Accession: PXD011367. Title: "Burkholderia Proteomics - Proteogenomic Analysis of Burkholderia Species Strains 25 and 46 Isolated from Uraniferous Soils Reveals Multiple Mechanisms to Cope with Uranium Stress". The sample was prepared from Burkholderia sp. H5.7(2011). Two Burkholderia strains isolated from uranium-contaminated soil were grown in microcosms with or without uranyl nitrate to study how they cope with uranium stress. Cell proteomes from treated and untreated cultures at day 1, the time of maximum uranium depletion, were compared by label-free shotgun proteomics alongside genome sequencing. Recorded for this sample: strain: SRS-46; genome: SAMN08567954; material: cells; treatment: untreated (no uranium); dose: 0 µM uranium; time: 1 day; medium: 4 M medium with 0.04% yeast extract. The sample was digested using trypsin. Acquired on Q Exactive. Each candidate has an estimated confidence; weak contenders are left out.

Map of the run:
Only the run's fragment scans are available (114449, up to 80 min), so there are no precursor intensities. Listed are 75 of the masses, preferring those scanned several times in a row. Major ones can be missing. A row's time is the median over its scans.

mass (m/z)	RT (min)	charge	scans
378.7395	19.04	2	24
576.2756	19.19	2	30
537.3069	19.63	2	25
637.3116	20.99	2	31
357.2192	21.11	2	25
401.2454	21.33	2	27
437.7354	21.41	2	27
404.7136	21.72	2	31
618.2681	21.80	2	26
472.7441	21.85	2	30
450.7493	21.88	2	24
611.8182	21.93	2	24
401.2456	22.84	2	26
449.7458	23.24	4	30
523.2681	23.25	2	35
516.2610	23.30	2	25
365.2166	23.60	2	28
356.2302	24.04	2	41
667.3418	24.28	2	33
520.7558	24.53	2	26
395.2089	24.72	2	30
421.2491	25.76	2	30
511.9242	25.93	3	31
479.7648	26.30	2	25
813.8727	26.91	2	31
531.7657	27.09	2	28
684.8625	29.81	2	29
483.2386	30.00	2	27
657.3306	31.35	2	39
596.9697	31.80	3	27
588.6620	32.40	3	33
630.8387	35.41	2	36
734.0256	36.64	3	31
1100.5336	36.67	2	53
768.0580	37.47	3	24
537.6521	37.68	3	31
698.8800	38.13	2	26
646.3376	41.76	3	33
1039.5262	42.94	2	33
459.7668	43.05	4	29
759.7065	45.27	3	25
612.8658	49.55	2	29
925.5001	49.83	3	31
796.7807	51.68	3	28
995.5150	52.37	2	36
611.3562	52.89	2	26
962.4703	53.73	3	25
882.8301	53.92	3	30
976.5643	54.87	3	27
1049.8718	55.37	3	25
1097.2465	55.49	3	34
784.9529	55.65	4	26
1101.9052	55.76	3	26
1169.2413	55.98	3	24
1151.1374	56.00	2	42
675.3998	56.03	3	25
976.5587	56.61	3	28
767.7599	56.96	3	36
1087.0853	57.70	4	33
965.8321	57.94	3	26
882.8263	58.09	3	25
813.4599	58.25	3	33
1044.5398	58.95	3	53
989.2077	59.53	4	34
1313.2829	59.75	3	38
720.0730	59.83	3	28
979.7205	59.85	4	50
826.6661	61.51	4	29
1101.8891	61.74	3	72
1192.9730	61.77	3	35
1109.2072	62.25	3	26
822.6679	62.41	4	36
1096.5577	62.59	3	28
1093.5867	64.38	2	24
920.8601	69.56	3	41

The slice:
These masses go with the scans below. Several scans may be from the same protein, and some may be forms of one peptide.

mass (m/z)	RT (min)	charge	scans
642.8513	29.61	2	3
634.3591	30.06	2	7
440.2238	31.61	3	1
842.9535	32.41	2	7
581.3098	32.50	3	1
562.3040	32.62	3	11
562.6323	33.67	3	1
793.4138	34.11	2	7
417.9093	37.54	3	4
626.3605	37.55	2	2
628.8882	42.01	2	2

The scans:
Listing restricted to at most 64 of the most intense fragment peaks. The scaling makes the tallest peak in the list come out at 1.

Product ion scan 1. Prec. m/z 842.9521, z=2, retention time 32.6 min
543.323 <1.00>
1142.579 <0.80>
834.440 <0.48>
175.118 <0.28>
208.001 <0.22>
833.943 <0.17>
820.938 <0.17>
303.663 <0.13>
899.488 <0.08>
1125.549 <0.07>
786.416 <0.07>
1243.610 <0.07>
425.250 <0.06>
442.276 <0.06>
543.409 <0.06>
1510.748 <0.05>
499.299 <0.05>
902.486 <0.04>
Candidate sequences: {"RLNSVSELQDTPAVR": "probable"}
Protein: Large ribosomal subunit protein uL30 (rpmD, A0A081V0W8, Burkholderia cepacia)
Assigned peaks: y1 at 175.118, y4-NH3 at 425.250, y4 at 442.276, y5 at 543.323, b7 at 786.416, prec-H2O++ at 833.943, prec-NH3++ at 834.440, b8 at 899.488, b10-NH3 at 1125.549, b10 at 1142.579, b11 at 1243.610

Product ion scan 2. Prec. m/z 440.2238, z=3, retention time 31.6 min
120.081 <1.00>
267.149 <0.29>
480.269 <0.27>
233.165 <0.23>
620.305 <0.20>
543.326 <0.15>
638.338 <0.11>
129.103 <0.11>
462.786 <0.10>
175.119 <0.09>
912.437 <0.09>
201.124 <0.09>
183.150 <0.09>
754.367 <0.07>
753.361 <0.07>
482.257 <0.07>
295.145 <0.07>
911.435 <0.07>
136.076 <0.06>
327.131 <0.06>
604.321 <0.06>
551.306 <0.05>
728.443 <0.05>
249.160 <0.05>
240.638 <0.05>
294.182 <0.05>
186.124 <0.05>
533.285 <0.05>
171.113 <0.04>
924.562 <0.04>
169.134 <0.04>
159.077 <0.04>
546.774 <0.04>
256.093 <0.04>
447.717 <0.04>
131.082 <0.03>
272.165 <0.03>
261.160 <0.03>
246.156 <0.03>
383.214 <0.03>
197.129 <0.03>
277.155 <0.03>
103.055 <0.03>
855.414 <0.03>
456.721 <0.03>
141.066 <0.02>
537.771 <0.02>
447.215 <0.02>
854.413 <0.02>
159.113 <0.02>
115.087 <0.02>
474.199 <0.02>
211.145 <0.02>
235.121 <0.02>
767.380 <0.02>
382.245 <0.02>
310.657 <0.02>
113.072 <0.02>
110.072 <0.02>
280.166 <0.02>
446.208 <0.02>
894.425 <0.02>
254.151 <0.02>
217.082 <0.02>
Candidate sequences: {"FFLGTDSAPHAR": "secure"}
Protein: Dihydroorotase (pyrC_1, A0AAE8T5H1, Burkholderia cepacia)
Assigned peaks: immonium H at 110.072, immonium F at 120.081, int GT-CO at 131.082, int GT-H2O at 141.066, int GT at 159.077, int LG at 171.113, y1 at 175.119, int TD at 217.082, int FL-CO at 233.165, int PH at 235.121, y4++ at 240.638, y2 at 246.156, int FL at 261.160, a2 at 267.149, b2 at 295.145, y3 at 383.214, y9-H2O++ at 447.215, y4 at 480.269, y5 at 551.306, y6 at 638.338, y7 at 753.361, y8 at 854.413, y8 isotope at 855.414, y9 at 911.435

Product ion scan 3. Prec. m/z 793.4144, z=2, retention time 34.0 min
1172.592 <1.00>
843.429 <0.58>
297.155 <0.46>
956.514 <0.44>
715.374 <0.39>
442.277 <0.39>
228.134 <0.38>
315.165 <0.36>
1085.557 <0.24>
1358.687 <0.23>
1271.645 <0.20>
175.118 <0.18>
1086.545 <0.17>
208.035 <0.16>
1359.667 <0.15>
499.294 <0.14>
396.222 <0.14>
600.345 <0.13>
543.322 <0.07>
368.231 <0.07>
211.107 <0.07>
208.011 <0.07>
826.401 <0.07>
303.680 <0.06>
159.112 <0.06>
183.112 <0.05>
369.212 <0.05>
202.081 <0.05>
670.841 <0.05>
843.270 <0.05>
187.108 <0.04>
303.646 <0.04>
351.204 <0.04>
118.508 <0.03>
Against scan 1, the neutral mass is about 99.08 Da lighter. The peaks in common include that scan's y1, y4 and y5.
Candidate sequences: {"LNSVSELQD[Carbamidomethyl]TPAVR": "favoured"}
Protein: Large ribosomal subunit protein uL30 (rpmD, A0A081V0W8, Burkholderia cepacia), if the peptide is right
Assigned peaks: int SV-CO at 159.112, y1 at 175.118, int SV at 187.108, int NS at 202.081, b2-NH3 at 211.107, b2 at 228.134, b3-H2O at 297.155, b3 at 315.165, int TPAV at 369.212, b4-H2O at 396.222, y4 at 442.277, y5 at 543.322, y12-H2O++ at 670.841, y6 at 715.374, y7-NH3 at 826.401, y7 at 843.429, y8 at 956.514, y9 at 1085.557, y10 at 1172.592, y11 at 1271.645, y12 at 1358.687

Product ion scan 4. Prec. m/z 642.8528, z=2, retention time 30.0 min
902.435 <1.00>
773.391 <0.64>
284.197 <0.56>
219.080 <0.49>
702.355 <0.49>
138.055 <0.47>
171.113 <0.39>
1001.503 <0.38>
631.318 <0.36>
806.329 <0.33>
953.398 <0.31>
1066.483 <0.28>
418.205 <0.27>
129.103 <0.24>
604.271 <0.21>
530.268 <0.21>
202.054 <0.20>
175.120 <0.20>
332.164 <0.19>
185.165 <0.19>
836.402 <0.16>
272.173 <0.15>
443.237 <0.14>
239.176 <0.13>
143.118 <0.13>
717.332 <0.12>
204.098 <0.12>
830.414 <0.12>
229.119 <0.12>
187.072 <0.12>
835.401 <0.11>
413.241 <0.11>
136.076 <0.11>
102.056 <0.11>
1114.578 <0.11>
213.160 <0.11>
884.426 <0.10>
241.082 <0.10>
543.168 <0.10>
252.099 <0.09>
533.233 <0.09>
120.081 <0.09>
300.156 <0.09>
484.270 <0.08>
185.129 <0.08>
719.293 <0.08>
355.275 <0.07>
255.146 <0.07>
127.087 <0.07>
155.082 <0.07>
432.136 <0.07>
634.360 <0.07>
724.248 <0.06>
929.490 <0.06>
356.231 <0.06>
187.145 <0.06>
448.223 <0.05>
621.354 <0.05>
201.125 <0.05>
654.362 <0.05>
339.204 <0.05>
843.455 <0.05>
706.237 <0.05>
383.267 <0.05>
Candidate sequences: {"VALVEAATSGNPR": "secure"}
Protein: Dihydroorotase (pyrC_1, A0AAE8T5H1, Burkholderia cepacia)
Assigned peaks: immonium E at 102.056, a2 at 143.118, b2 at 171.113, y1 at 175.120, int AL at 185.129, int LV-CO at 185.165, int VE-CO at 201.125, int LV at 213.160, int VE at 229.119, y2-NH3 at 255.146, y2 at 272.173, b3 at 284.197, int VEA at 300.156, b4 at 383.267, int ALVE at 413.241, y4 at 443.237, y5 at 530.268, y6 at 631.318, y7 at 702.355, y8 at 773.391, y9-H2O at 884.426, y9 at 902.435, y10 at 1001.503, y11 at 1114.578

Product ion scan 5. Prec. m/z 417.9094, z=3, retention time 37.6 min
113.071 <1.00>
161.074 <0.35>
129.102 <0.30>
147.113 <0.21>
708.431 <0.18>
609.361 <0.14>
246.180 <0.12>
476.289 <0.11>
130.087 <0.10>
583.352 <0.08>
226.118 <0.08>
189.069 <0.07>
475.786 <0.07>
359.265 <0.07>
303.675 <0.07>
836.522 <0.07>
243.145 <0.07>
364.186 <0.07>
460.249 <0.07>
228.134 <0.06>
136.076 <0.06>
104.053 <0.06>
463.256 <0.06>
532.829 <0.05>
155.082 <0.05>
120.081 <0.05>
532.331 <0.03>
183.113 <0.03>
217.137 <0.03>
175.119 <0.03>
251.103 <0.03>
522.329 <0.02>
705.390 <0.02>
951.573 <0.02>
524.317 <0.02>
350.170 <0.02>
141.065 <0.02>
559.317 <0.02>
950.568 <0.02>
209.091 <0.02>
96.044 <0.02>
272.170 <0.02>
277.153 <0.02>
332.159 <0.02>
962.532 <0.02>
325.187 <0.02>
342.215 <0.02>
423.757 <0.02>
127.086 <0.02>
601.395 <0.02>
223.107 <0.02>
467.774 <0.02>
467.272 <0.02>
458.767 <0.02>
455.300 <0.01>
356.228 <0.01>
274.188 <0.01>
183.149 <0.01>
Candidate sequences: {"GMINKVSYLVK": "secure"}
Protein: Large ribosomal subunit protein uL30 (rpmD, A0A081V0W8, Burkholderia cepacia)
Assigned peaks: immonium M at 104.053, y1-H2O at 129.102, y1-NH3 at 130.087, immonium Y at 136.076, y1 at 147.113, a2 at 161.074, b2 at 189.069, y2 at 246.180, int VSY-H2O at 332.159, int NKV at 342.215, int VSY at 350.170, int INK at 356.228, y3 at 359.265, int SYL at 364.186, int INKV at 455.300, int VSYL at 463.256, y8-NH3++ at 467.272, y8-NH3++ isotope at 467.774, y8++ at 475.786, y4 at 522.329, y9++ at 532.331, y5 at 609.361, y6 at 708.431, y7 at 836.522, y8 at 950.568

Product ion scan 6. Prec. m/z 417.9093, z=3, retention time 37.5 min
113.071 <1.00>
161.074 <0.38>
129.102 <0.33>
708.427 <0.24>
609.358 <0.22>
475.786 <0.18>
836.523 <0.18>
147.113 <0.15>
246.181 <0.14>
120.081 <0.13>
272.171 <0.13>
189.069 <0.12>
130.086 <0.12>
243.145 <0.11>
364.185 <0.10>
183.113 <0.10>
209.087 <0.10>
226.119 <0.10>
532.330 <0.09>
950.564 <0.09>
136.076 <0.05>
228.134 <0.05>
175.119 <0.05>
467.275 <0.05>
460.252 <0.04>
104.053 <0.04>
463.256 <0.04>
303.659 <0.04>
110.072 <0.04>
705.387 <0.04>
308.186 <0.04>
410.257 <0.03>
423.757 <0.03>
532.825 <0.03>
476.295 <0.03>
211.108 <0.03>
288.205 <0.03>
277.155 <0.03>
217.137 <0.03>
The same precursor as scan 5 and at about the same time. Shared peaks include scan 5's y1, y2, y5, y6, y7, y8, y8++ and y9++.
Candidate sequences: {"GMINKVSYLVK": "secure"}
Protein: Large ribosomal subunit protein uL30 (rpmD, A0A081V0W8, Burkholderia cepacia)
Assigned peaks: immonium M at 104.053, y1-H2O at 129.102, y1-NH3 at 130.086, immonium Y at 136.076, y1 at 147.113, a2 at 161.074, b2 at 189.069, int IN at 228.134, int NK at 243.145, y2 at 246.181, int YL at 277.155, int SYL at 364.185, int VSYL at 463.256, y8-NH3++ at 467.275, y8++ at 475.786, y9++ at 532.330, y5 at 609.358, y6 at 708.427, y7 at 836.523, y8 at 950.564

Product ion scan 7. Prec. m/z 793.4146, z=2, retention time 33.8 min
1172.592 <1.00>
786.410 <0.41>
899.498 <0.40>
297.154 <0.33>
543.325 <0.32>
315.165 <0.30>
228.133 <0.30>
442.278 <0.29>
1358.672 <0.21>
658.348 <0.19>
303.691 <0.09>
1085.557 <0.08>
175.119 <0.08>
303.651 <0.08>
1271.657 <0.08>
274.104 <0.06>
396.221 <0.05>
Against scan 1, this peptide measures about 99.08 Da lighter. Shared peaks include that scan's y1, y4 and y5.
Candidate sequences: {"LNSVSE[Carbamidomethyl]LQDTPAVR": "probable"}
Protein: Large ribosomal subunit protein uL30 (rpmD, A0A081V0W8, Burkholderia cepacia)
Assigned peaks: y1 at 175.119, b2 at 228.133, int SE[Carbamidomethyl] at 274.104, b3-H2O at 297.154, b3 at 315.165, b4-H2O at 396.221, y4 at 442.278, y5 at 543.325, y6 at 658.348, y7 at 786.410, y8 at 899.498, y9 at 1085.557, y10 at 1172.592, y11 at 1271.657, y12 at 1358.672

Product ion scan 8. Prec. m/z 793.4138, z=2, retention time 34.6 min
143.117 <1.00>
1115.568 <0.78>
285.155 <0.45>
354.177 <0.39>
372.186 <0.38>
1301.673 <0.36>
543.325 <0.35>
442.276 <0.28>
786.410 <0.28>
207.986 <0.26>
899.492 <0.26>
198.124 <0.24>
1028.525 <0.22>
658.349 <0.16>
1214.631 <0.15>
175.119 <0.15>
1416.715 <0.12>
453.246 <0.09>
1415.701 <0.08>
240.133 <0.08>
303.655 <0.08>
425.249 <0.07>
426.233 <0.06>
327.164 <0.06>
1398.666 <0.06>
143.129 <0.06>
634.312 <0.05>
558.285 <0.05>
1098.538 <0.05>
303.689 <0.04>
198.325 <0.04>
Same precursor as scan 7. A modification may sit on another residue here, which would move the fragments between the two sites. Recurring here: scan 7's y1, y4, y5, y6, y7 and y8.
Candidate sequences: {"[Carbamidomethyl]-LNSVSELQDTPAVR": "probable"}
Protein: Large ribosomal subunit protein uL30 (rpmD, A0A081V0W8, Burkholderia cepacia)
Assigned peaks: a1 at 143.117, y1 at 175.119, b2 at 285.155, b3-H2O at 354.177, b3 at 372.186, y4-NH3 at 425.249, y4 at 442.276, b4-H2O at 453.246, y5 at 543.325, b5 at 558.285, y6 at 658.349, y7 at 786.410, y8 at 899.492, y9 at 1028.525, y10-NH3 at 1098.538, y10 at 1115.568, y11 at 1214.631, y12 at 1301.673, y13-NH3 at 1398.666, y13 at 1415.701, y13 isotope at 1416.715

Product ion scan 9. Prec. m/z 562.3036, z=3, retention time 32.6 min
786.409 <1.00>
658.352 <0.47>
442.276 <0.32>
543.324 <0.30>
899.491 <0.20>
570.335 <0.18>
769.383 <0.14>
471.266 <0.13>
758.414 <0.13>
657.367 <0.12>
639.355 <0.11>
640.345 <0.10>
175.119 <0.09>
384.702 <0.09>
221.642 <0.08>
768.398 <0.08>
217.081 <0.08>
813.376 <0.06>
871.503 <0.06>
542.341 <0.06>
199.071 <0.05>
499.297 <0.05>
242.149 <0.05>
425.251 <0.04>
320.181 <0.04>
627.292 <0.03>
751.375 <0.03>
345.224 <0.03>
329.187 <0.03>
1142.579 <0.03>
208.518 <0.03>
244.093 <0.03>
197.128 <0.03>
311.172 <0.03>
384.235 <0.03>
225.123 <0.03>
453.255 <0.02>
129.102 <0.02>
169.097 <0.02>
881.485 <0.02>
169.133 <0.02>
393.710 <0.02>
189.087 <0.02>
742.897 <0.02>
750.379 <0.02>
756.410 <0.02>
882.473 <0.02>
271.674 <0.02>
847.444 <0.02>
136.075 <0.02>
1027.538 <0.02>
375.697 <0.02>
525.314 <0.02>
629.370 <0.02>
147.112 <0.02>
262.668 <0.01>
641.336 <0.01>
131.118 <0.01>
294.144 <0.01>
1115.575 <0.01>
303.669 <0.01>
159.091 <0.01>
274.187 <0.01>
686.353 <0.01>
The same neutral mass as scan 1, at another charge and at about the same time. Recurring here: that scan's b7, b8, b10, y1, y4 and y5.
Candidate sequences: {"RLNSVSELQDTPAVR": "secure"}
Protein: Large ribosomal subunit protein uL30 (rpmD, A0A081V0W8, Burkholderia cepacia)
Assigned peaks: int PA at 169.097, y1 at 175.119, int SE-CO at 189.087, int SE-H2O at 199.071, int SE at 217.081, y4++ at 221.642, int LQ at 242.149, int QD at 244.093, y2 at 274.187, b6-H2O++ at 320.181, b6++ at 329.187, y3 at 345.224, b3 at 384.235, b7-H2O++ at 384.702, b7++ at 393.710, y4-NH3 at 425.251, y4 at 442.276, b4-H2O at 453.255, b4 at 471.266, y5-H2O at 525.314, a5 at 542.341, y5 at 543.324, b5 at 570.335, a6 at 629.370, b6-H2O at 639.355, b6-NH3 at 640.345, b6 at 657.367, y6 at 658.352, a7 at 758.414, b7-H2O at 768.398, b7-NH3 at 769.383, b7 at 786.409, a8 at 871.503, b8-H2O at 881.485, b8-NH3 at 882.473, b8 at 899.491, y10 at 1115.575, b10 at 1142.579

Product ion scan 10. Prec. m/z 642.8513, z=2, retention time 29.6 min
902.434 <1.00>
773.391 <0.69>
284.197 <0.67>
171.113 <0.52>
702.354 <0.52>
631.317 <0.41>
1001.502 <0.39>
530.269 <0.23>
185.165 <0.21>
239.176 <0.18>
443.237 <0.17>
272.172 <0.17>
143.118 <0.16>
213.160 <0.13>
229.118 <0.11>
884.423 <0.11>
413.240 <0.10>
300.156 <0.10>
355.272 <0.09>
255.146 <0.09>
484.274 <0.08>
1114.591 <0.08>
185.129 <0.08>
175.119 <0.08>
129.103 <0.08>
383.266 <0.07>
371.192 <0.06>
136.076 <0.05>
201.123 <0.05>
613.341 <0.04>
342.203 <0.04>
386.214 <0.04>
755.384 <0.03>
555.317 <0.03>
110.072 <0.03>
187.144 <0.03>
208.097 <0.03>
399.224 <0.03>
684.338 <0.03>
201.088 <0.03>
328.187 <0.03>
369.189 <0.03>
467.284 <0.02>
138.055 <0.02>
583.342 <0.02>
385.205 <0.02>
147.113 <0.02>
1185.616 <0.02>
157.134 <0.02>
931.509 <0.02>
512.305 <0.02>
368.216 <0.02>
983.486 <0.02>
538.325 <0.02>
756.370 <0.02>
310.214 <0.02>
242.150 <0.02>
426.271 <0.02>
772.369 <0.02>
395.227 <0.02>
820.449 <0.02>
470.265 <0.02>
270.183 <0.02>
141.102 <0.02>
Same precursor as scan 4 and at about the same time. Recurring here: that scan's y4, y5, y6, y7, y8, y9, y10 and y11.
Candidate sequences: {"VALVEAATSGNPR": "secure"}
Protein: Dihydroorotase (pyrC_1, A0AAE8T5H1, Burkholderia cepacia)
Assigned peaks: a2 at 143.118, int AL-CO at 157.134, b2 at 171.113, y1 at 175.119, int AL at 185.129, int LV-CO at 185.165, int EA at 201.088, int VE-CO at 201.123, int LV at 213.160, int VE at 229.118, y2-NH3 at 255.146, y2 at 272.172, b3 at 284.197, int VEA at 300.156, int LVE at 342.203, a4 at 355.272, y3-NH3 at 369.189, int VEAA at 371.192, b4 at 383.266, y3 at 386.214, int ALVE at 413.240, y4 at 443.237, b5 at 512.305, y5 at 530.269, b6 at 583.342, y6 at 631.317, y7-H2O at 684.338, y7 at 702.354, y8-H2O at 755.384, y8-NH3 at 756.370, y8 at 773.391, y9-H2O at 884.423, y9 at 902.434, y10-H2O at 983.486, y10 at 1001.502, y11 at 1114.591, y12 at 1185.616

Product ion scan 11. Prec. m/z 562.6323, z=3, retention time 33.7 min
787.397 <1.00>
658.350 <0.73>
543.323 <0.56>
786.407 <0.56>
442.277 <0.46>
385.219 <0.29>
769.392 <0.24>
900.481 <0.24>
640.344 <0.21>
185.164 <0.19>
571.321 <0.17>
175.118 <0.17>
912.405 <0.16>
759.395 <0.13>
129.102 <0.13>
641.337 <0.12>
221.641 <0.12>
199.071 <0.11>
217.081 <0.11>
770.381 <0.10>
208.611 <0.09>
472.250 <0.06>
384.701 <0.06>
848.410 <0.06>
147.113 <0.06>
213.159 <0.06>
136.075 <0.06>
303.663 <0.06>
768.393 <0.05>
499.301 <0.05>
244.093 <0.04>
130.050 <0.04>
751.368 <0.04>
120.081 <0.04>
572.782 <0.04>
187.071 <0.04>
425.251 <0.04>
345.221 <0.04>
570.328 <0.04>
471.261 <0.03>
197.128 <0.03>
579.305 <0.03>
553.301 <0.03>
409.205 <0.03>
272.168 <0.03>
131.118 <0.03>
Relative to scan 1, the neutral mass is about 0.99 Da heavier. The peaks in common include that scan's y1, y4 and y5. Shifted by that mass: scan 1's b7 to 787.397, b8 to 900.481.
Candidate sequences: {"RLN[Deamidated]SVSELQDTPAVR": "secure"}
Protein: Large ribosomal subunit protein uL30 (rpmD, A0A081V0W8, Burkholderia cepacia)
Assigned peaks: y1 at 175.118, int SE-H2O at 199.071, int SE at 217.081, y4++ at 221.641, int QD at 244.093, y5++ at 272.168, y3 at 345.221, y7-H2O++ at 384.701, b3 at 385.219, y4-NH3 at 425.251, y4 at 442.277, b4 at 472.250, y5 at 543.323, b5 at 571.321, b6-H2O at 640.344, b6 at 658.350, a7 at 759.395, y7-H2O at 768.393, y7 at 786.407, b7 at 787.397, b8 at 900.481

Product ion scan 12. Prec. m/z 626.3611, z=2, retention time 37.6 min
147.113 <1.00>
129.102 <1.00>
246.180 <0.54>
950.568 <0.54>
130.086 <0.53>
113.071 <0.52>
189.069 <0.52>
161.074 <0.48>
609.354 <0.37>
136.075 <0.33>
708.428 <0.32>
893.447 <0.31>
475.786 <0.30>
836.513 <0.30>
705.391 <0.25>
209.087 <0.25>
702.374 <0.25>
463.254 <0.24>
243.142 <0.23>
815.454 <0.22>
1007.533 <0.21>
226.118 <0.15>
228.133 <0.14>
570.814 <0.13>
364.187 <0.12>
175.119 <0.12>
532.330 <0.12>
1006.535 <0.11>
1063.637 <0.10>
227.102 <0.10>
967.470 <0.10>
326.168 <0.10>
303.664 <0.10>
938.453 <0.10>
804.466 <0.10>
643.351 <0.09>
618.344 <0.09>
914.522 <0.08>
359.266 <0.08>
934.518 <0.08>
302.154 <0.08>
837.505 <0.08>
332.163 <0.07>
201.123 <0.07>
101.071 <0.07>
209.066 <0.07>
Same neutral mass as scan 5, at another charge and at about the same time. The peaks in common include scan 5's y2, y3, y5, y6, y7, y8, y8++ and y9++.
Candidate sequences: {"GMINKVSYLVK": "secure"}
Protein: Large ribosomal subunit protein uL30 (rpmD, A0A081V0W8, Burkholderia cepacia)
Assigned peaks: y1-H2O at 129.102, y1-NH3 at 130.086, immonium Y at 136.075, y1 at 147.113, a2 at 161.074, b2 at 189.069, int IN at 228.133, y2 at 246.180, b3 at 302.154, y3 at 359.266, int SYL at 364.187, int VSYL at 463.254, y8++ at 475.786, y9++ at 532.330, y5 at 609.354, b6 at 643.351, y6 at 708.428, y7 at 836.513, b8 at 893.447, y8 at 950.568, b9 at 1006.535, y9 at 1063.637

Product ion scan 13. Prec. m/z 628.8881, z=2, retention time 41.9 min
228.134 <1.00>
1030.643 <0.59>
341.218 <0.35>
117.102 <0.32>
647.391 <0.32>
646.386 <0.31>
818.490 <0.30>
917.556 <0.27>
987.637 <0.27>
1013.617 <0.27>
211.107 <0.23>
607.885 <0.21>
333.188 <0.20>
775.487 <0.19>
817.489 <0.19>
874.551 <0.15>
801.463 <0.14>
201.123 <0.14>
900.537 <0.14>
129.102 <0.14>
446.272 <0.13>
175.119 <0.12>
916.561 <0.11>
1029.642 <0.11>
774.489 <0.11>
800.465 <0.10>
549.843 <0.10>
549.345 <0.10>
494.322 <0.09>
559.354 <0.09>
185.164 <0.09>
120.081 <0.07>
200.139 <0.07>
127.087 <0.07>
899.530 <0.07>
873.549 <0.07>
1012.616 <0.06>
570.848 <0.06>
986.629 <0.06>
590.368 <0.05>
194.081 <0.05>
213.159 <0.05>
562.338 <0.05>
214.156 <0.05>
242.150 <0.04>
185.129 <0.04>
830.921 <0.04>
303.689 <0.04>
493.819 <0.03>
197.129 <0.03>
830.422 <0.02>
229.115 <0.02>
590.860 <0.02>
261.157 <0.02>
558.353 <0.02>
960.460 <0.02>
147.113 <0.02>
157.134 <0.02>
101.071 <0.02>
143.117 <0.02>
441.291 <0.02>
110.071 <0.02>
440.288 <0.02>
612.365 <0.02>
Candidate sequences: {"VQLVK[Carbamyl]SLIGTR": "probable"}
Protein: Large ribosomal subunit protein uL30 (rpmD, A0A081V0W8, Burkholderia cepacia)
Assigned peaks: immonium Q at 101.071, y1 at 175.119, a2 at 200.139, b2-NH3 at 211.107, b2 at 228.134, y3 at 333.188, b3 at 341.218, b4 at 440.288, y4 at 446.272, y5 at 559.354, y6 at 646.386, y7-NH3 at 800.465, y7 at 817.489, y8-NH3 at 899.530, y8 at 916.561, y9-NH3 at 1012.616, y9 at 1029.642

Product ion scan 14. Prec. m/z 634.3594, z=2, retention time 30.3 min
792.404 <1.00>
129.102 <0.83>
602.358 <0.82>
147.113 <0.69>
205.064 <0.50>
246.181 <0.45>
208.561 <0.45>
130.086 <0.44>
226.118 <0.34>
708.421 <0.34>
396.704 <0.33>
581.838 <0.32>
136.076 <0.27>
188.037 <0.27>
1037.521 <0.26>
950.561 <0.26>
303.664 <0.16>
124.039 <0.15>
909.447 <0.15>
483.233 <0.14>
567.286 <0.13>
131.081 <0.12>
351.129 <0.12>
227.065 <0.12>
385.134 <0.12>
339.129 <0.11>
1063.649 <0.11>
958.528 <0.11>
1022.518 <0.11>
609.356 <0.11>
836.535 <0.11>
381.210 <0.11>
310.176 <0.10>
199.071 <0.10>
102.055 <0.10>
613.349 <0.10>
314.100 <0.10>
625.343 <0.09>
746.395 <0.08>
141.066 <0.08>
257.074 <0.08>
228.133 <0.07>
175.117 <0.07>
Relative to scan 12, the neutral mass is about 16.00 Da heavier. Shared peaks include that scan's y1, y2, y5, y6, y8 and y9. Moved by the same mass: scan 12's b2 to 205.064, b8 to 909.447, b9 to 1022.518.
Candidate sequences: {"GM[Oxidation]INKVSYLVK": "secure"}
Protein: Large ribosomal subunit protein uL30 (rpmD, A0A081V0W8, Burkholderia cepacia)
Assigned peaks: y1-H2O at 129.102, y1-NH3 at 130.086, immonium Y at 136.076, b2-CH4SO at 141.066, y1 at 147.113, b2 at 205.064, y2 at 246.181, prec-CH4SO++ at 602.358, y5 at 609.356, prec-H2O++ at 625.343, y6 at 708.421, b7 at 746.395, y7 at 836.535, b8 at 909.447, y8 at 950.561, b9-CH4SO at 958.528, b9 at 1022.518, y9 at 1063.649

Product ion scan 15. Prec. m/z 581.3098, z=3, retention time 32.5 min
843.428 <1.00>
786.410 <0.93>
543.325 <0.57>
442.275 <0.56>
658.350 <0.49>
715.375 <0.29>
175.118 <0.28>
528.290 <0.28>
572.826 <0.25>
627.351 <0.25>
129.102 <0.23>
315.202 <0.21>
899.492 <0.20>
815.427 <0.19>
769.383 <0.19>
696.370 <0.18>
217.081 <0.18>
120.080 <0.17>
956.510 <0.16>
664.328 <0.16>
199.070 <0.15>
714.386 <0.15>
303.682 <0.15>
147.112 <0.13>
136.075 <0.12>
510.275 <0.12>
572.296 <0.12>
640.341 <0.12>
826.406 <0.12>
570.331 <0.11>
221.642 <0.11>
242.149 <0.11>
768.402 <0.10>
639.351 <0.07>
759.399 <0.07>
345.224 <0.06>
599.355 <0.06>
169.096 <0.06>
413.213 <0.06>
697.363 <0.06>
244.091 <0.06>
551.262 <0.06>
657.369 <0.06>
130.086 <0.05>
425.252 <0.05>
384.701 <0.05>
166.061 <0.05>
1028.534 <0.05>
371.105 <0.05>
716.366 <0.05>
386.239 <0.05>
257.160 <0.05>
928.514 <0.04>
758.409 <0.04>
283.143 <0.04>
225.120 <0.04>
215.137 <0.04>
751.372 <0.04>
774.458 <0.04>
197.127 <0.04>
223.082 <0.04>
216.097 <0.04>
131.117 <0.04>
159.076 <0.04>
Relative to scan 1, this peptide measures about 57.02 Da heavier. Shared peaks include that scan's y1, y4 and y5. Moved by the same mass: that scan's b7 to 843.428, b8 to 956.510.
Candidate sequences: {"[Carbamidomethyl]-RLNSVSELQDTPAVR": "favoured"}
Protein: Large ribosomal subunit protein uL30 (rpmD, A0A081V0W8, Burkholderia cepacia), if the peptide is right
Assigned peaks: int PA at 169.096, y1 at 175.118, int SE-H2O at 199.070, int QD-CO at 216.097, int SE at 217.081, y4++ at 221.642, int LQ at 242.149, int QD at 244.091, y2-NH3 at 257.160, y3 at 345.224, y7-H2O++ at 384.701, b7-H2O++ at 413.213, y4-NH3 at 425.252, y4 at 442.275, b4-H2O at 510.275, b4 at 528.290, y5 at 543.325, b5 at 627.351, y6-H2O at 640.341, y6 at 658.350, b6-H2O at 696.370, b6-NH3 at 697.363, b6 at 714.386, y7-H2O at 768.402, y7-NH3 at 769.383, y7 at 786.410, b7-NH3 at 826.406, b7 at 843.428, y8 at 899.492, a8 at 928.514, b8 at 956.510, y9 at 1028.534

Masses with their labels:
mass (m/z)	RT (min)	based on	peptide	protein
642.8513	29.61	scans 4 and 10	VALVEAATSGNPR	Dihydroorotase (A0AAE8T5H1)
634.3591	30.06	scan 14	GM[Oxidation]INKVSYLVK	rpmD
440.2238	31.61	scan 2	FFLGTDSAPHAR	Dihydroorotase (A0AAE8T5H1)
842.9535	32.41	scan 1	RLNSVSELQDTPAVR	rpmD
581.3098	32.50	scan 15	[Carbamidomethyl]-RLNSVSELQDTPAVR (uncertain)	rpmD, if the peptide is right
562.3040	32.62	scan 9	RLNSVSELQDTPAVR	rpmD
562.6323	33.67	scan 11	RLN[Deamidated]SVSELQDTPAVR	rpmD
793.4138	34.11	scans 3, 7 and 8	LNSVSE[Carbamidomethyl]LQDTPAVR	rpmD
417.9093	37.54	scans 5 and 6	GMINKVSYLVK	rpmD
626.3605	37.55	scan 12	GMINKVSYLVK	rpmD
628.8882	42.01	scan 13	VQLVK[Carbamyl]SLIGTR	rpmD

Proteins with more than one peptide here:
- Scans 1, 5, 6, 7, 8, 9, 11, 12, 13 and 14: 4 peptides of Large ribosomal subunit protein uL30 (rpmD, A0A081V0W8, Burkholderia cepacia). These scans cover residues 8-18 and 32-57 of its 60 residues. Scans 3 and 15 may belong here too.
- Scans 2, 4 and 10: 2 peptides of Dihydroorotase (pyrC_1, A0AAE8T5H1, Burkholderia cepacia). These scans cover residues 250-274 of its 364 residues.